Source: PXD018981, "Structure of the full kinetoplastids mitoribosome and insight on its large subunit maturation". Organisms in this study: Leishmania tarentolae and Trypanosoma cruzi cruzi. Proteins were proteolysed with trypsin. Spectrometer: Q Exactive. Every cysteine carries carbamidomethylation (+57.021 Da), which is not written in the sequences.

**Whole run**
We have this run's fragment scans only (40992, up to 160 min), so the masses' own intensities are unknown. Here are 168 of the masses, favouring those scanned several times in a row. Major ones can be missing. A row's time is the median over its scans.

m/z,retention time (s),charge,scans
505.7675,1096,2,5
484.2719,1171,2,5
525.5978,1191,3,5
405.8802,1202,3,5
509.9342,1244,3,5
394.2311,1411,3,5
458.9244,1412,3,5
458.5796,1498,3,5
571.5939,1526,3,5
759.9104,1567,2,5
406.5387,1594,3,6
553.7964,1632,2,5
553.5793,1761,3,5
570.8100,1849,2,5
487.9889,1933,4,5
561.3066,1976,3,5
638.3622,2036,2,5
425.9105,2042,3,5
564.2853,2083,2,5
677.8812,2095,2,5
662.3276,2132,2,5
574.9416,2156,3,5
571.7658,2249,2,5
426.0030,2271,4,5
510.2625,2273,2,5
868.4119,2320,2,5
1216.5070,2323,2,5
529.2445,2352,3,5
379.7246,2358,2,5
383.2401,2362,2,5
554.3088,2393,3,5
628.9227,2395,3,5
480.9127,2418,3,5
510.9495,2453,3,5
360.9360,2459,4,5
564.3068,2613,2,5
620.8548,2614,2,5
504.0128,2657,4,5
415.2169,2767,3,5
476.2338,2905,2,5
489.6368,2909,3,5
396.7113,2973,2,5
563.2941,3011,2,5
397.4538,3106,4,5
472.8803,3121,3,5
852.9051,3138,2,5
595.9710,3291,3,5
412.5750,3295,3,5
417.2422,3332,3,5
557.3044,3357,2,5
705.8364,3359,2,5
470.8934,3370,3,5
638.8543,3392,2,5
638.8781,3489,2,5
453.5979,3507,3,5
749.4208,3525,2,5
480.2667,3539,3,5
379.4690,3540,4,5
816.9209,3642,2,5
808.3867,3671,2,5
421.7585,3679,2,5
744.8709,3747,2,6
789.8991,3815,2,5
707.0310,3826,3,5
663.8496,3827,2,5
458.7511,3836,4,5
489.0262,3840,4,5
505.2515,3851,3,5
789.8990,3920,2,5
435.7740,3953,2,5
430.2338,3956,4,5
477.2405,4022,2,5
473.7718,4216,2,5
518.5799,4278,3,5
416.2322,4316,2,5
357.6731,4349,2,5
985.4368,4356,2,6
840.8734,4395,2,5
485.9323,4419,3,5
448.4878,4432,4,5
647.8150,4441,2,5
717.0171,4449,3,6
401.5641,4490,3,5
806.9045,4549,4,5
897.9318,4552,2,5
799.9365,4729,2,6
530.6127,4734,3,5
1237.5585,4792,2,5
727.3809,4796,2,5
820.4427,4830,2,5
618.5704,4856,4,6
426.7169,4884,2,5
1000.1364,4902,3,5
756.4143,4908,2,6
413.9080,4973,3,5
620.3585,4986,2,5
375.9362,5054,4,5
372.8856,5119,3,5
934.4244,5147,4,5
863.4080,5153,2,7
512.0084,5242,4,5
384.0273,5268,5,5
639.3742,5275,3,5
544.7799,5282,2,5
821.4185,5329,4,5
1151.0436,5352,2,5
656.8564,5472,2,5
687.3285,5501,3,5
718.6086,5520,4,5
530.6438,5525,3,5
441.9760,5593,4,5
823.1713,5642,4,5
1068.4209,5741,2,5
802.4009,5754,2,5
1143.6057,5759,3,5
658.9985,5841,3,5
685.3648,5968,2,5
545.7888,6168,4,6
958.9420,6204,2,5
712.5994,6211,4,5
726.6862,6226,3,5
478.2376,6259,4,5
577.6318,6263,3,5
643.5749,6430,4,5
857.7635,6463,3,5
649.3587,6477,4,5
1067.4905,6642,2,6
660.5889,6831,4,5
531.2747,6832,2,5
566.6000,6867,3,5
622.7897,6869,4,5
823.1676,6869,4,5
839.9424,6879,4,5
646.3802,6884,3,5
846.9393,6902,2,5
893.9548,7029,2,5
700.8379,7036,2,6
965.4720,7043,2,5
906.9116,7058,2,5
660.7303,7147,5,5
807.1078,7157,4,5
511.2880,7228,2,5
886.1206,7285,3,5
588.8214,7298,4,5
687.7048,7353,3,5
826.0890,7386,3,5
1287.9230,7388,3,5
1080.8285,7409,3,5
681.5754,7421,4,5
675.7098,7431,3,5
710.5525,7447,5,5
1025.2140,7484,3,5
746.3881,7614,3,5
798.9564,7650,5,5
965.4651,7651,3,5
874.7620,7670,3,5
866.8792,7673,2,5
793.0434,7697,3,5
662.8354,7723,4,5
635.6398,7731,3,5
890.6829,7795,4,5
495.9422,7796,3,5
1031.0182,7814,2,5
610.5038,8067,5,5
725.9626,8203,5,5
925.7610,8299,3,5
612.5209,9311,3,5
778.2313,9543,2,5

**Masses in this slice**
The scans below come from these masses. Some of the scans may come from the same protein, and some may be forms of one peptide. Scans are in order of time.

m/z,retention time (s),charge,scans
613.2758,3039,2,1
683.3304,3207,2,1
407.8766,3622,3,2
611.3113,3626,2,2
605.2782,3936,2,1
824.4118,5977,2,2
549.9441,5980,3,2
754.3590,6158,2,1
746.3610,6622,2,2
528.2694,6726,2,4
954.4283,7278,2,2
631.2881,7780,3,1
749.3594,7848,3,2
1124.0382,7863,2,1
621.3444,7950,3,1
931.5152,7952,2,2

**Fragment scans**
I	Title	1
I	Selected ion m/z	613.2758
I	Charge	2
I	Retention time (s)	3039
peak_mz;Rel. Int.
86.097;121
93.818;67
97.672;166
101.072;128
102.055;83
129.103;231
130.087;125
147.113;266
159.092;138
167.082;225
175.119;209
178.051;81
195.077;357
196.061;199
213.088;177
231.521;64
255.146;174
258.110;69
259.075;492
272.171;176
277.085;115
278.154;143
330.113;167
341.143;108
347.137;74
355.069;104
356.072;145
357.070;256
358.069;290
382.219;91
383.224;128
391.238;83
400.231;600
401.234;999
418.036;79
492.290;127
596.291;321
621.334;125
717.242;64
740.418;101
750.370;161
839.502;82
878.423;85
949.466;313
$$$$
Call: EM(ox)AQEETLMK
Probability correct: 99%
From: Large ribosomal subunit protein uL29m (LtaPh_0402500, A0A640K7U3)
Peak annotations: imm(L/I) (86.10), imm(Q) (101.07), a1 (102.06), y1-H2O (129.10), y1-NH3 (130.09), y1 (147.11), b2-CH4SO (213.09), b2-H2O (259.08), b2 (277.09), y2 (278.15), b3-H2O (330.11), int. M(ox)AQ (347.14), y3 (391.24), y4 (492.29), y5 (621.33), b6-NH3 (717.24), y6 (750.37), y7 (878.42), y8 (949.47)

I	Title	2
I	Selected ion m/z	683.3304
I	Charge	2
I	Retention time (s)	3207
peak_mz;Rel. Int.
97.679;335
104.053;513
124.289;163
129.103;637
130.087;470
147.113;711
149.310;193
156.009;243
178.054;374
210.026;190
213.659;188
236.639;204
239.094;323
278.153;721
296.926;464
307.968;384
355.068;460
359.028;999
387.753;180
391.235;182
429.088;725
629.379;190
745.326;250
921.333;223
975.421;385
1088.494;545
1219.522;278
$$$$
Against scan 1, this peptide measures about 140.11 Da heavier. Shared peaks include scan 1's y1, y2 and y3.
Call: REMAQEETLMK
Probability correct: 85%
Competing matches: another sequence or form, probability 15%
From: Large ribosomal subunit protein uL29m (LtaPh_0402500, A0A640K7U3)
Peak annotations: imm(M) (104.05), y1-H2O (129.10), y1-NH3 (130.09), y1 (147.11), y2 (278.15), y3 (391.24), b6 (745.33), b8 (975.42), b9 (1088.49), b10 (1219.52)

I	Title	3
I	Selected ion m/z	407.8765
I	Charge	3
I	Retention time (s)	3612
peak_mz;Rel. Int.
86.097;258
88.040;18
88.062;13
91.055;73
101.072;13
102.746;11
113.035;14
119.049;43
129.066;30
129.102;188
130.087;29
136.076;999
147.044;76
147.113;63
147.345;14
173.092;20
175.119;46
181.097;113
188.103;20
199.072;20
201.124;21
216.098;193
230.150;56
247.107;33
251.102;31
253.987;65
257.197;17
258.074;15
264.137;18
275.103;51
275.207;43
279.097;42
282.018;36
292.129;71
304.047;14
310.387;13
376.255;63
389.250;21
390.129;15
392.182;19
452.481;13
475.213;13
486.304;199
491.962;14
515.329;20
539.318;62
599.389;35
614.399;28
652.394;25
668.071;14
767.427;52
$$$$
Call: YQYDLYTKK
Probability correct: 99%
From: Large ribosomal subunit protein uL29m (LtaPh_0402500, A0A640K7U3)
Peak annotations: imm(L/I) (86.10), imm(D) (88.04), imm(Q) (101.07), y1-H2O (129.10), y1-NH3 (130.09), imm(Y) (136.08), y1 (147.11), int. TK (230.15), int. YD-CO (251.10), y2-H2O (257.20), a2 (264.14), b2-NH3 (275.10), y2 (275.21), int. YD (279.10), b2 (292.13), y3 (376.26), int. YDL (392.18), y4 (539.32), y6 (767.43)

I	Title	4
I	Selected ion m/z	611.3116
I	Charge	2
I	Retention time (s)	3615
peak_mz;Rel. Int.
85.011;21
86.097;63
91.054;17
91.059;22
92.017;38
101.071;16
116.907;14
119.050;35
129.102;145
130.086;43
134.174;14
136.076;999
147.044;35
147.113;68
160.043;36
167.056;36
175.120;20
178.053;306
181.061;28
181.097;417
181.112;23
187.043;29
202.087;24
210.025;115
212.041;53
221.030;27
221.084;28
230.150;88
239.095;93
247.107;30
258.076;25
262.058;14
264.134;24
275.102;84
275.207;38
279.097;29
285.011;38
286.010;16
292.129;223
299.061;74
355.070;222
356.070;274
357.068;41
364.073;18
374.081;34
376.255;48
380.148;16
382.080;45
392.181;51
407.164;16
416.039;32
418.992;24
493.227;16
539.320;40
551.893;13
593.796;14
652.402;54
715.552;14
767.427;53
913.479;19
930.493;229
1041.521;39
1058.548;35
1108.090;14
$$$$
Same neutral mass as scan 3, in a different charge state and at about the same time. Recurring here: that scan's b2, y1, y2, y3, y4 and y6.
Call: YQYDLYTKK
Probability correct: 99%
From: Large ribosomal subunit protein uL29m (LtaPh_0402500, A0A640K7U3)
Peak annotations: imm(L/I) (86.10), imm(Q) (101.07), y1-H2O (129.10), y1-NH3 (130.09), imm(Y) (136.08), y1 (147.11), int. TK (230.15), a2 (264.13), b2-NH3 (275.10), y2 (275.21), int. YD (279.10), b2 (292.13), y3 (376.26), int. YDL (392.18), int. DLYT (493.23), y4 (539.32), y5 (652.40), y6 (767.43), y7 (930.49), y8-NH3 (1041.52), y8 (1058.55)

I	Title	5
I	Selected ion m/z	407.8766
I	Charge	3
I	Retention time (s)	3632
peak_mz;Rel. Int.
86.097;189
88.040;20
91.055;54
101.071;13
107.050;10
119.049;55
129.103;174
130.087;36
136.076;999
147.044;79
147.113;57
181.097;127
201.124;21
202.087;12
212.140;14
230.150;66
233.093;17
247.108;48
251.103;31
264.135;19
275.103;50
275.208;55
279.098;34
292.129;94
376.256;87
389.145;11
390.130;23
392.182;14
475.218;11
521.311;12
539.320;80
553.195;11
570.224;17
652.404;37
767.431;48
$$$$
The same precursor as scan 3 and at about the same time. Shared peaks include that scan's b2, y1, y2, y3, y4 and y6.
Call: YQYDLYTKK
Probability correct: 99%
From: Large ribosomal subunit protein uL29m (LtaPh_0402500, A0A640K7U3)
Peak annotations: imm(L/I) (86.10), imm(D) (88.04), imm(Q) (101.07), y1-H2O (129.10), y1-NH3 (130.09), imm(Y) (136.08), y1 (147.11), int. TK-H2O (212.14), int. TK (230.15), int. YD-CO (251.10), a2 (264.14), b2-NH3 (275.10), y2 (275.21), int. YD (279.10), b2 (292.13), y3 (376.26), int. YDL (392.18), y4-H2O (521.31), y4 (539.32), b4-NH3 (553.20), b4 (570.22), y5 (652.40), y6 (767.43)

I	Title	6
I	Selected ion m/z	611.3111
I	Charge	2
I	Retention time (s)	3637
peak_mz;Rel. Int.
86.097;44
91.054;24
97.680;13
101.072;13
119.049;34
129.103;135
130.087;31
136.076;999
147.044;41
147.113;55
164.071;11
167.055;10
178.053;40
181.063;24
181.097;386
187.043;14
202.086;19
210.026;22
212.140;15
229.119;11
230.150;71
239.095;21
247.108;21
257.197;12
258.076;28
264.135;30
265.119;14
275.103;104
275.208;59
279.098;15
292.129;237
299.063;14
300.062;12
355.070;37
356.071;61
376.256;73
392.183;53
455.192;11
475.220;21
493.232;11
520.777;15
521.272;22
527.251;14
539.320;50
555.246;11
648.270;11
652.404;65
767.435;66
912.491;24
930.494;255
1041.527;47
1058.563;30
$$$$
Same neutral mass as scan 3, in a different charge state and at about the same time. The peaks in common include scan 3's b2, y1, y2, y3, y4 and y6.
Call: YQYDLYTKK
Probability correct: 99%
From: Large ribosomal subunit protein uL29m (LtaPh_0402500, A0A640K7U3)
Peak annotations: imm(L/I) (86.10), imm(Q) (101.07), y1-H2O (129.10), y1-NH3 (130.09), imm(Y) (136.08), y1 (147.11), int. TK-H2O (212.14), int. DL (229.12), int. TK (230.15), int. YT-H2O (247.11), y2-H2O (257.20), a2 (264.14), int. YT (265.12), b2-NH3 (275.10), y2 (275.21), int. YD (279.10), b2 (292.13), y3 (376.26), int. YDL (392.18), b3 (455.19), int. DLYT (493.23), y8-H2O 2+ (520.78), y8-NH3 2+ (521.27), y4 (539.32), int. YDLY (555.25), y5 (652.40), y6 (767.44), y7-H2O (912.49), y7 (930.49), y8-NH3 (1041.53), y8 (1058.56)

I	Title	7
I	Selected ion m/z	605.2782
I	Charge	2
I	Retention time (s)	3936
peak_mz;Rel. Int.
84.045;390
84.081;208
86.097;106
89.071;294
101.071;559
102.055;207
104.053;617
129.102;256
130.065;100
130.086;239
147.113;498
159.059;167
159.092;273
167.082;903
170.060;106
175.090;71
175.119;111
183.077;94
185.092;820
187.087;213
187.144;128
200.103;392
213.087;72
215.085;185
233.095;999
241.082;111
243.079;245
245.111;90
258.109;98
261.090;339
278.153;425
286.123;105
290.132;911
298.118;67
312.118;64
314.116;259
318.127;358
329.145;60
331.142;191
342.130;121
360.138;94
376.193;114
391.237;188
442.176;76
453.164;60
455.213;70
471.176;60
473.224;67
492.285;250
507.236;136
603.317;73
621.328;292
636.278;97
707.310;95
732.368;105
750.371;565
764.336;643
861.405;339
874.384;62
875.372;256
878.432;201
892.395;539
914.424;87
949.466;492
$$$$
Against scan 1, the neutral mass is about 16.00 Da lighter. Shared peaks include that scan's y1, y2, y3, y4, y5, y6, y7 and y8. Shifted by that mass: scan 1's b2 to 261.09.
Call: EMAQEETLMK
Probability correct: 99%
From: Large ribosomal subunit protein uL29m (LtaPh_0402500, A0A640K7U3)
Peak annotations: imm(E-H2O) (84.05), imm(K-NH3) (84.08), imm(L/I) (86.10), imm(Q) (101.07), a1 (102.06), imm(M) (104.05), y1-H2O (129.10), y1-NH3 (130.09), y1 (147.11), a2 (233.10), b2-H2O (243.08), b2 (261.09), y2 (278.15), b3-H2O (314.12), int. AQE (329.15), int. MAQ (331.14), int. EET-H2O (342.13), int. EET (360.14), y3 (391.24), b4-H2O (442.18), int. EETL (473.22), y4 (492.29), y5-H2O (603.32), y5 (621.33), y6 (750.37), y7-NH3 (861.41), y7 (878.43), y8 (949.47)
Probable co-eluting peptide: MWQGAEMSNR/2 at m/z 605.26, with y1 (175.12), b2 (318.13), y3 (376.19), y4 (507.24), y5 (636.28), y6 (707.31), y7 (764.34), y8 (892.40)

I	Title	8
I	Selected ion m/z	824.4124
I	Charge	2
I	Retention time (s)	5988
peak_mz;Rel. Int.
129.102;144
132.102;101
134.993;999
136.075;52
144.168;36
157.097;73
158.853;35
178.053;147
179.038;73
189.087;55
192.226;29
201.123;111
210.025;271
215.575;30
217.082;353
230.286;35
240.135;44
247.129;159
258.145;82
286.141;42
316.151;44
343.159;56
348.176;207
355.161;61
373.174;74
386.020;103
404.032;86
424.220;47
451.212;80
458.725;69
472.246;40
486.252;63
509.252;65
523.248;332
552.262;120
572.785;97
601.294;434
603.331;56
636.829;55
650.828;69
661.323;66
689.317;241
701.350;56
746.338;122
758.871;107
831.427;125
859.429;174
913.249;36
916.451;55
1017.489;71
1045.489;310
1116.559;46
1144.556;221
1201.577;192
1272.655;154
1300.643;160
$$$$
Call: RYMTHGLGEVGVTDI
Probability correct: 99%
From: Large ribosomal subunit protein uL29m (LtaPh_0402500, A0A640K7U3)
Peak annotations: int. VG-CO (129.10), y1 (132.10), imm(Y) (136.08), int. VG (157.10), int. TD-CO (189.09), int. VT (201.12), int. TD (217.08), int. GVT-H2O (240.14), y2 (247.13), int. GVT (258.15), int. GEV (286.14), int. VTD (316.15), int. GEVG (343.16), y3 (348.18), int. GVTD (373.17), b3 (451.21), b8 2+ (458.73), y5-H2O (486.25), b9 2+ (523.25), b4 (552.26), b10 2+ (572.79), b11 2+ (601.29), y6 (603.33), b12 2+ (650.83), a5 (661.32), b5 (689.32), b13 2+ (701.35), b6 (746.34), b14 2+ (758.87), a7 (831.43), b7 (859.43), b8 (916.45), a9 (1017.49), b9 (1045.49), a10 (1116.56), b10 (1144.56), b11 (1201.58), a12 (1272.66), b12 (1300.64)

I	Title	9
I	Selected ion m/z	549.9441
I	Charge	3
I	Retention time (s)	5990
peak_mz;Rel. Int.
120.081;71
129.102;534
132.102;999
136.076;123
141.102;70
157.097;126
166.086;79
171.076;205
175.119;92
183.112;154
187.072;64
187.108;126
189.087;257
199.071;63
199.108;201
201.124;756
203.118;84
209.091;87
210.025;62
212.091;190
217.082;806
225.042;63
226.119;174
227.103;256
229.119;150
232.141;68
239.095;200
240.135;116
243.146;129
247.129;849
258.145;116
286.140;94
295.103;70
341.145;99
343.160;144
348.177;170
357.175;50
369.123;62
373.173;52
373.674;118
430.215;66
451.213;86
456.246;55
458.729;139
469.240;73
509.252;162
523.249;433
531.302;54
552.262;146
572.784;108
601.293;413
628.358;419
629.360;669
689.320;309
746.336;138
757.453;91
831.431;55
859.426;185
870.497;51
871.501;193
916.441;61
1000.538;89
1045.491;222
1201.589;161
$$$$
The same neutral mass as scan 8, at another charge and at about the same time. Shared peaks include that scan's b9, b9 2+, b10 2+, b11, b11 2+, y1, y2 and y3.
Call: RYMTHGLGEVGVTDI
Probability correct: 99%
From: Large ribosomal subunit protein uL29m (LtaPh_0402500, A0A640K7U3)
Peak annotations: y1 (132.10), imm(Y) (136.08), y2-H2O (229.12), int. GVT-H2O (240.14), y2 (247.13), int. GVT (258.15), int. GEV (286.14), int. GEVG (343.16), y3 (348.18), int. GLGE (357.18), int. GVTD (373.17), b6 2+ (373.67), b7 2+ (430.22), b3 (451.21), b8 2+ (458.73), b9 2+ (523.25), b4 (552.26), b10 2+ (572.78), b11 2+ (601.29), b5 (689.32), b6 (746.34), a7 (831.43), b7 (859.43), b8 (916.44), b9 (1045.49), b11 (1201.59)

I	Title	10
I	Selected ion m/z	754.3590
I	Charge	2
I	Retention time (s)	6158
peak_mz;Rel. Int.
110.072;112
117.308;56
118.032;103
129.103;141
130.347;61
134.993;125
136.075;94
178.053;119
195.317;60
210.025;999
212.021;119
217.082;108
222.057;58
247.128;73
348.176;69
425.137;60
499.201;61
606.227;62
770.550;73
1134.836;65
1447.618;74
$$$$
Compared with scan 8, this peptide measures about 140.11 Da lighter. The peaks in common include that scan's y2 and y3. Moved by the same mass: scan 8's b6 to 606.23 (b5 here).
Call: YM(ox)THGLGEVGVTDI
Probability correct: 60%
Competing matches: another sequence or form, probability 40%
From: Large ribosomal subunit protein uL29m (LtaPh_0402500, A0A640K7U3), if the peptide is right
Peak annotations: imm(H) (110.07), imm(Y) (136.08), y2 (247.13), y3 (348.18), b5 (606.23)

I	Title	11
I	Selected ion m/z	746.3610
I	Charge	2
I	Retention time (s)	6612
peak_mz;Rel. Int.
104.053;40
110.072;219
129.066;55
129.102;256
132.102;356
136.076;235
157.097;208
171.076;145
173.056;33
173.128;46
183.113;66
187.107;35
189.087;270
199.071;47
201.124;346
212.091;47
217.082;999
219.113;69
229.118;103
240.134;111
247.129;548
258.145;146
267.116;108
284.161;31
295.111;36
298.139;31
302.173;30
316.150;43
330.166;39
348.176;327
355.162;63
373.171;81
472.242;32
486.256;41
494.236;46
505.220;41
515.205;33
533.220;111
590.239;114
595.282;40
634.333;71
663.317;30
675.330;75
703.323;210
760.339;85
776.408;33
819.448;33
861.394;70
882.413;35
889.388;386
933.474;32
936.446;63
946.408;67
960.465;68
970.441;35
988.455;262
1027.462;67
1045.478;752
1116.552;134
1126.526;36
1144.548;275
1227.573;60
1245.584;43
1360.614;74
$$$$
Against scan 8, the neutral mass is about 156.10 Da lighter. Shared peaks include scan 8's y1, y2 and y3. Shifted by that mass: scan 8's b3 to 295.11 (b2 here), b5 to 533.22 (b4 here), b6 to 590.24 (b5 here), b7 to 703.32 (b6 here), b8 to 760.34 (b7 here).
Call: YMTHGLGEVGVTDI
Probability correct: 99%
From: Large ribosomal subunit protein uL29m (LtaPh_0402500, A0A640K7U3)
Peak annotations: imm(M) (104.05), imm(H) (110.07), int. VG-CO (129.10), y1 (132.10), imm(Y) (136.08), int. VG (157.10), int. VT-CO (173.13), int. VT-H2O (183.11), int. TD-CO (189.09), int. TD-H2O (199.07), int. VT (201.12), int. TD (217.08), y2-H2O (229.12), int. GVT-H2O (240.13), y2 (247.13), int. GVT (258.15), a2 (267.12), b2 (295.11), int. VTD-H2O (298.14), int. VTD (316.15), y3-H2O (330.17), y3 (348.18), int. GVTD (373.17), y5-H2O (486.26), a4 (505.22), b4-H2O (515.21), b4 (533.22), b5 (590.24), a6 (675.33), b6 (703.32), b7 (760.34), a8 (861.39), b8 (889.39), a9 (960.47), b9-H2O (970.44), b9 (988.46), b10-H2O (1027.46), b10 (1045.48), a11 (1116.55), b11-H2O (1126.53), b11 (1144.55), b12-H2O (1227.57), b12 (1245.58), b13 (1360.61)

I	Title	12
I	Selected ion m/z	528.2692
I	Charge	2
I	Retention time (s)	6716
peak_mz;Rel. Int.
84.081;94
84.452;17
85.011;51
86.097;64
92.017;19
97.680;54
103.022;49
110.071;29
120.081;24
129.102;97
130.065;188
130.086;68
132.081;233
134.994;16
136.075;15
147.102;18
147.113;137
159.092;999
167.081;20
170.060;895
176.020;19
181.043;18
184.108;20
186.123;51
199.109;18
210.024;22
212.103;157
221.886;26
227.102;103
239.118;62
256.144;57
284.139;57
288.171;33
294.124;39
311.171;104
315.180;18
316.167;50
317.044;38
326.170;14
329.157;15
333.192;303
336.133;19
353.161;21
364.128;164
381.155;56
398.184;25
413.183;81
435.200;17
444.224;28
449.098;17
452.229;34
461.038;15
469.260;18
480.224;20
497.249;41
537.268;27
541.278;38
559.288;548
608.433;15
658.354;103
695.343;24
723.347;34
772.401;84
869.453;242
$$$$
Call: WPNVPEWK
Probability correct: 99%
From: Large ribosomal subunit protein uL29m (LtaPh_0402500, A0A640K7U3)
Peak annotations: imm(K-NH3) (84.08), y1-H2O (129.10), y1-NH3 (130.09), y1 (147.11), imm(W) (159.09), int. PN-CO (184.11), int. PE-CO (199.11), int. PN (212.10), int. PE (227.10), a2 (256.14), b2 (284.14), int. PNV (311.17), y2-H2O (315.18), y2-NH3 (316.17), int. VPE (326.17), y2 (333.19), b3-NH3 (381.16), b3 (398.18), int. PEW (413.18), y3-H2O (444.22), a4 (469.26), b4-NH3 (480.22), b4 (497.25), int. PNVPE (537.27), y4-H2O (541.28), y4 (559.29), y5 (658.35), b6 (723.35), y6 (772.40), y7 (869.45)

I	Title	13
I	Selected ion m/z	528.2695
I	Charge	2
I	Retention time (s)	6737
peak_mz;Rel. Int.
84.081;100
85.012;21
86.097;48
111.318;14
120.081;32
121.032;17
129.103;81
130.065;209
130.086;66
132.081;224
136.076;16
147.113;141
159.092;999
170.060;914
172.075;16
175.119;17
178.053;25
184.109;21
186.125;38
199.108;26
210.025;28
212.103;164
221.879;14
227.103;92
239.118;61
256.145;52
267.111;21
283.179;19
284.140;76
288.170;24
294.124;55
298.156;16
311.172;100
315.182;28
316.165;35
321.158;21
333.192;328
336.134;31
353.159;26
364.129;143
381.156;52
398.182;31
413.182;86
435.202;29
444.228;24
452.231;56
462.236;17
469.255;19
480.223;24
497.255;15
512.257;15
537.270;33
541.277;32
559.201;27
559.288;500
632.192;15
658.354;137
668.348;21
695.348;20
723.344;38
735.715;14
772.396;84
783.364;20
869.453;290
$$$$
Same precursor as scan 12 and at about the same time. Shared peaks include scan 12's b4, b6, y1, y2, y4, y5, y6 and y7.
Call: WPNVPEWK
Probability correct: 99%
From: Large ribosomal subunit protein uL29m (LtaPh_0402500, A0A640K7U3)
Peak annotations: imm(K-NH3) (84.08), y1-H2O (129.10), y1-NH3 (130.09), y1 (147.11), imm(W) (159.09), int. PN-CO (184.11), int. PE-CO (199.11), int. PN (212.10), int. PE (227.10), a2 (256.15), b2 (284.14), int. PNV (311.17), y2-H2O (315.18), y2-NH3 (316.17), y2 (333.19), b3-NH3 (381.16), b3 (398.18), int. PEW (413.18), y3-H2O (444.23), y3 (462.24), a4 (469.26), b4-NH3 (480.22), b4 (497.26), int. PNVPE (537.27), y4-H2O (541.28), y4 (559.29), y5 (658.35), a6 (695.35), b6 (723.34), y6 (772.40), y7 (869.45)

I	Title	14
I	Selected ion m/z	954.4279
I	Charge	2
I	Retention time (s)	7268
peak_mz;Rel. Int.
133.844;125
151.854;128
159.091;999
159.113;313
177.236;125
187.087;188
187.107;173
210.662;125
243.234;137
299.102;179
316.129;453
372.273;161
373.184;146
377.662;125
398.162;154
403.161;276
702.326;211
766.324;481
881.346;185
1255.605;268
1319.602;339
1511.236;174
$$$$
Call: SVWESPIDIDPTCGGM(ox)K
Probability correct: 90%
From: Large ribosomal subunit protein uL29m (LtaPh_0402500, A0A640K7U3)
Peak annotations: imm(W) (159.09), a2 (159.11), b2 (187.11), int. WE (316.13), b3 (373.18), int. WES (403.16), y7-CH4SO (702.33), y7 (766.32), y8 (881.35), y12 (1319.60)

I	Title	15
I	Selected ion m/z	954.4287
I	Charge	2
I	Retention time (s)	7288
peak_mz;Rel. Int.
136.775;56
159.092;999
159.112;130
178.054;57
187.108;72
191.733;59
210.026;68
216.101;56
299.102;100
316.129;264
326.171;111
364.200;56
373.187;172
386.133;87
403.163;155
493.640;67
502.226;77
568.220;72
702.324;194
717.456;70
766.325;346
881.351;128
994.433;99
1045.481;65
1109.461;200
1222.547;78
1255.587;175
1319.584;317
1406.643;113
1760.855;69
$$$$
Same precursor as scan 14 and at about the same time. Shared peaks include that scan's b2, b3, y7, y8 and y12.
Call: SVWESPIDIDPTCGGM(ox)K
Probability correct: 99%
From: Large ribosomal subunit protein uL29m (LtaPh_0402500, A0A640K7U3)
Peak annotations: imm(W) (159.09), a2 (159.11), b2 (187.11), int. WE (316.13), int. PID (326.17), b3 (373.19), int. WES (403.16), b4 (502.23), y5 (568.22), y7-CH4SO (702.32), y7 (766.33), y8 (881.35), y9 (994.43), y10 (1109.46), y11 (1222.55), y12 (1319.58), y13 (1406.64)

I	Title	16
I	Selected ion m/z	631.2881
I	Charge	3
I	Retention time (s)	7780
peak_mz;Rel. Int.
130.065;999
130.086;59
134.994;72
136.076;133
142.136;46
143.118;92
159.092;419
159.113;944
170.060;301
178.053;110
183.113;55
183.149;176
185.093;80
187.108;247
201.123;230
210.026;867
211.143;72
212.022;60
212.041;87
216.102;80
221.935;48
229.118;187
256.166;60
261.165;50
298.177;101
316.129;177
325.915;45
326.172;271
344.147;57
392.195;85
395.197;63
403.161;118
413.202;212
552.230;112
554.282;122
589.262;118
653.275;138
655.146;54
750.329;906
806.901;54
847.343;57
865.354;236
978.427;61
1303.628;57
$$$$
Compared with scan 14, this peptide measures about 16.00 Da lighter. The peaks in common include scan 14's b2. Moved by the same mass: scan 14's y7 to 750.33, y8 to 865.35.
Call: SVWESPIDIDPTCGGMK
Probability correct: 99%
From: Large ribosomal subunit protein uL29m (LtaPh_0402500, A0A640K7U3)
Peak annotations: y1-NH3 (130.09), imm(W) (159.09), a2 (159.11), int. PI-CO (183.15), int. SP (185.09), b2 (187.11), int. ID-CO (201.12), int. PI (211.14), int. ID (229.12), int. SPI (298.18), int. WE (316.13), int. PID (326.17), int. DID (344.15), y4 (392.20), int. WES (403.16), int. SPID (413.20), y5 (552.23), int. PIDID (554.28), b5 (589.26), y6 (653.28), y7 (750.33), y8-H2O (847.34), y8 (865.35), y9 (978.43)

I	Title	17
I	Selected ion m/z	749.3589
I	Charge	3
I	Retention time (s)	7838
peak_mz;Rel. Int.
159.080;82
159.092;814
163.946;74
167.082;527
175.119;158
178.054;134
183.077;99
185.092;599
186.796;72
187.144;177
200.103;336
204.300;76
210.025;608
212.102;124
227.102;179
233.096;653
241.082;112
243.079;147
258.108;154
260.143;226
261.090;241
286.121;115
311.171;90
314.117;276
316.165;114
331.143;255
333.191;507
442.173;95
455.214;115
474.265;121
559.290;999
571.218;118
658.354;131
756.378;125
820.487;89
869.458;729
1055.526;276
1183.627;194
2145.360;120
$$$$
Relative to scan 13, this peptide measures about 1190.53 Da heavier. Shared peaks include that scan's y2, y4, y5 and y7.
Call: EMAQEETLMKWPNVPEWK
Probability correct: 90%
From: Large ribosomal subunit protein uL29m (LtaPh_0402500, A0A640K7U3)
Peak annotations: imm(W) (159.09), int. AQ (200.10), int. PN (212.10), int. PE (227.10), a2 (233.10), b2-H2O (243.08), int. QE (258.11), int. MK (260.14), b2 (261.09), int. PNV (311.17), b3-H2O (314.12), y2-NH3 (316.17), int. MAQ (331.14), y2 (333.19), b4-H2O (442.17), y4 (559.29), b5-H2O (571.22), y5 (658.35), y12-NH3 2+ (756.38), y7 (869.46), y8 (1055.53), y9 (1183.63)

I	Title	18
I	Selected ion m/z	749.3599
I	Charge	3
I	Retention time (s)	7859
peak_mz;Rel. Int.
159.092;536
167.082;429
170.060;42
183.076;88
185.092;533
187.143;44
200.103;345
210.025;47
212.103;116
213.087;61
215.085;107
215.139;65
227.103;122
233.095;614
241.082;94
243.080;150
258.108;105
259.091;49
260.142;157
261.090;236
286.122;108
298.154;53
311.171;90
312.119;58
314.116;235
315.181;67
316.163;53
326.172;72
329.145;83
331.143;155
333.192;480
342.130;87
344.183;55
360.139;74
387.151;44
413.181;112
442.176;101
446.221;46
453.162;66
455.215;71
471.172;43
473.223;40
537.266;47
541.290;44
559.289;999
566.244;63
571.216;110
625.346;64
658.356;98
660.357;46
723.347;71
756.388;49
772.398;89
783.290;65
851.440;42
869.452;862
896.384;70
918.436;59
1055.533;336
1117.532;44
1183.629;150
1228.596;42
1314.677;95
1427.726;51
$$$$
Same precursor as scan 17 and at about the same time. Shared peaks include scan 17's b2, y2, y4, y5, y7, y8 and y9.
Call: EMAQEETLMKWPNVPEWK
Probability correct: 99%
From: Large ribosomal subunit protein uL29m (LtaPh_0402500, A0A640K7U3)
Peak annotations: imm(W) (159.09), int. TL-CO (187.14), int. AQ (200.10), int. PN (212.10), int. TL (215.14), int. PE (227.10), a2 (233.10), int. EE-H2O (241.08), b2-H2O (243.08), int. QE (258.11), int. EE (259.09), int. MK (260.14), b2 (261.09), int. PNV (311.17), b3-H2O (314.12), y2-H2O (315.18), y2-NH3 (316.16), int. VPE (326.17), int. AQE (329.15), int. MAQ (331.14), y2 (333.19), int. EET-H2O (342.13), int. ETL (344.18), int. EET (360.14), int. QEE (387.15), int. PEW (413.18), b4-H2O (442.18), int. MKW (446.22), int. EETL (473.22), int. PNVPE (537.27), y4 (559.29), b5-H2O (571.22), y5 (658.36), int. PNVPEW (723.35), y12-NH3 2+ (756.39), y6 (772.40), y7-H2O (851.44), y7 (869.45), y8 (1055.53), y9 (1183.63), y10 (1314.68)

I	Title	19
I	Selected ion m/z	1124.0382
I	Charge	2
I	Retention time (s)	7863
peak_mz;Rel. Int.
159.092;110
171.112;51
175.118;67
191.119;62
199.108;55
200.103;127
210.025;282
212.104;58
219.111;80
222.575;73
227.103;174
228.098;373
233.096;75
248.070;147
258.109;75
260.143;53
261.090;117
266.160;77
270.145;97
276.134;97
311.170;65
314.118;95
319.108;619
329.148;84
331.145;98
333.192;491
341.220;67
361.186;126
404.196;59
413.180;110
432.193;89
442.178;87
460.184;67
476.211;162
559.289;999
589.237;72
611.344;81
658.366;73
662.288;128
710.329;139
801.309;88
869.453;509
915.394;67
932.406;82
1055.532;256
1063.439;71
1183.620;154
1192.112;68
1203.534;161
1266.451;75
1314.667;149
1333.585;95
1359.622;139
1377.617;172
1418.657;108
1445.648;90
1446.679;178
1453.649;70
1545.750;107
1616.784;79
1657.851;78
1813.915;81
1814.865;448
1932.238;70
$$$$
Call: EMAQEETLMKWPNVPEWK via the M+1 peak
Probability correct: 99%
From: Large ribosomal subunit protein uL29m (LtaPh_0402500, A0A640K7U3)
Peak annotations: imm(W) (159.09), int. PE-CO (199.11), int. AQ (200.10), int. PN (212.10), int. PE (227.10), a2 (233.10), int. QE (258.11), int. MK (260.14), b2 (261.09), int. PNV (311.17), b3-H2O (314.12), int. AQE (329.15), int. MAQ (331.15), y2 (333.19), int. PEW (413.18), a4 (432.19), b4-H2O (442.18), b4 (460.18), y4 (559.29), b5 (589.24), y5 (658.37), b7-H2O (801.31), y7 (869.45), b8 (932.41), y8 (1055.53), b9 (1063.44), y9 (1183.62), y10 (1314.67), b11-H2O (1359.62), b11 (1377.62), y13 (1657.85)

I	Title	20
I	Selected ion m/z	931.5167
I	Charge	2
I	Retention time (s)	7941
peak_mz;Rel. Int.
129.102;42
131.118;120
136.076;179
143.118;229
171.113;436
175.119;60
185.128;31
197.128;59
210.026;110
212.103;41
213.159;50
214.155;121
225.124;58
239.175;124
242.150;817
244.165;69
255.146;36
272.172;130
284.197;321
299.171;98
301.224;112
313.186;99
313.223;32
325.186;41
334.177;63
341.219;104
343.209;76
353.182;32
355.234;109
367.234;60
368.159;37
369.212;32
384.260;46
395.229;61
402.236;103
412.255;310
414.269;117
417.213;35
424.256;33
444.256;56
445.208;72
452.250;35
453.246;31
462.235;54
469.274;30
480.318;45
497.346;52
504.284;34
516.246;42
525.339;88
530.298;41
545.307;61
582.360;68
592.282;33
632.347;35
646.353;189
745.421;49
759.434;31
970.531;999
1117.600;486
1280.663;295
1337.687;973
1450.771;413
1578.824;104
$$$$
Call: AVIQLGYFPNITTTAPR
Probability correct: 99%
From: Large ribosomal subunit protein uL29m (LtaPh_0402500, A0A640K7U3)
Peak annotations: imm(Y) (136.08), a2 (143.12), b2 (171.11), y1 (175.12), int. PN (212.10), int. VI (213.16), int. IQ-CO (214.16), int. IQ (242.15), y2-NH3 (255.15), y2 (272.17), b3 (284.20), int. QLG (299.17), int. PNI (325.19), int. LGY (334.18), int. VIQ (341.22), y3 (343.21), int. IQL (355.23), int. GYF (368.16), a4 (384.26), b4-NH3 (395.23), b4 (412.26), y4 (444.26), int. QLGY (462.24), a5 (497.35), b5 (525.34), y5 (545.31), b6 (582.36), y6 (646.35), b7 (745.42), y7 (759.43), y9 (970.53), y10 (1117.60), y11 (1280.66), y12 (1337.69), y13 (1450.77), y14 (1578.82)

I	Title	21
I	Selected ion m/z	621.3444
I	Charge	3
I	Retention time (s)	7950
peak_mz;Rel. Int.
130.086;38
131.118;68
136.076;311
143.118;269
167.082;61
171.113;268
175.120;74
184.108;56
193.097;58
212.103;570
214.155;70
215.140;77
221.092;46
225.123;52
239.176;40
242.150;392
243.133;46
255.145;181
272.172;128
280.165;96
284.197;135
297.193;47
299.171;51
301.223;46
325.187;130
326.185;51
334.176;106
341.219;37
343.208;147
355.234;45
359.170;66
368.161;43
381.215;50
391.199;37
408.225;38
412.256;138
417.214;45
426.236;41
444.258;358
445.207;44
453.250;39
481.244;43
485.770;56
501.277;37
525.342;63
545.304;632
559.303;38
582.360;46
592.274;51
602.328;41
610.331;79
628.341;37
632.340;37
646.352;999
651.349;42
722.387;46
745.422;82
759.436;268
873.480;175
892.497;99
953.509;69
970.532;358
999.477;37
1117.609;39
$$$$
The same neutral mass as scan 20, at another charge and at about the same time. The peaks in common include that scan's y2, y3, y4, y5, y6, y7, y9 and y10.
Call: AVIQLGYFPNITTTAPR
Probability correct: 99%
From: Large ribosomal subunit protein uL29m (LtaPh_0402500, A0A640K7U3)
Peak annotations: imm(Y) (136.08), a2 (143.12), b2 (171.11), y1 (175.12), int. PN-CO (184.11), int. GY-CO (193.10), int. PN (212.10), int. IQ-CO (214.16), int. IT (215.14), int. GY (221.09), int. IQ (242.15), y2-NH3 (255.15), y2 (272.17), b3 (284.20), int. QLG (299.17), int. PNI (325.19), y3-NH3 (326.19), int. LGY (334.18), int. VIQ (341.22), y3 (343.21), int. IQL (355.23), int. FPN (359.17), int. GYF (368.16), b4 (412.26), int. PNIT (426.24), y4 (444.26), int. LGYF (481.24), y9 2+ (485.77), b5 (525.34), y5 (545.30), y10 2+ (559.30), b6 (582.36), y6-H2O (628.34), y6 (646.35), b7 (745.42), y7 (759.44), y8 (873.48), b8 (892.50), y9-NH3 (953.51), y9 (970.53), y10 (1117.61)

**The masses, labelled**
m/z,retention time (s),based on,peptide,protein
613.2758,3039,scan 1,EM(ox)AQEETLMK,Large ribosomal subunit protein uL29m (A0A640K7U3)
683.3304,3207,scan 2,REMAQEETLMK,Large ribosomal subunit protein uL29m (A0A640K7U3)
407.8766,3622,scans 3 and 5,YQYDLYTKK,Large ribosomal subunit protein uL29m (A0A640K7U3)
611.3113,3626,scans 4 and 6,YQYDLYTKK,Large ribosomal subunit protein uL29m (A0A640K7U3)
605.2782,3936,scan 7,EMAQEETLMK,Large ribosomal subunit protein uL29m (A0A640K7U3)
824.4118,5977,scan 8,RYMTHGLGEVGVTDI,Large ribosomal subunit protein uL29m (A0A640K7U3)
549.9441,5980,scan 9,RYMTHGLGEVGVTDI,Large ribosomal subunit protein uL29m (A0A640K7U3)
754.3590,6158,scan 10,YM(ox)THGLGEVGVTDI (uncertain),"Large ribosomal subunit protein uL29m (A0A640K7U3), if the peptide is right"
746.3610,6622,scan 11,YMTHGLGEVGVTDI,Large ribosomal subunit protein uL29m (A0A640K7U3)
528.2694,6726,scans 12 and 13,WPNVPEWK,Large ribosomal subunit protein uL29m (A0A640K7U3)
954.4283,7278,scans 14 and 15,SVWESPIDIDPTCGGM(ox)K,Large ribosomal subunit protein uL29m (A0A640K7U3)
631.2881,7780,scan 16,SVWESPIDIDPTCGGMK,Large ribosomal subunit protein uL29m (A0A640K7U3)
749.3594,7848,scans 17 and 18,EMAQEETLMKWPNVPEWK,Large ribosomal subunit protein uL29m (A0A640K7U3)
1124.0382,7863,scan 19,EMAQEETLMKWPNVPEWK via the M+1 peak,Large ribosomal subunit protein uL29m (A0A640K7U3)
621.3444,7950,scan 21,AVIQLGYFPNITTTAPR,Large ribosomal subunit protein uL29m (A0A640K7U3)
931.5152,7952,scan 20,AVIQLGYFPNITTTAPR,Large ribosomal subunit protein uL29m (A0A640K7U3)

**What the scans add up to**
- Scans 1, 2, 3, 4, 5, 6, 7, 8, 9, 11, 12, 13, 14, 15, 16, 17, 18, 19, 20 and 21: 9 peptides of Large ribosomal subunit protein uL29m (LtaPh_0402500, A0A640K7U3). These scans cover residues 294-310, 385-412, 439-455 and 466-480 of its 480 residues. Scan 10 may belong here too.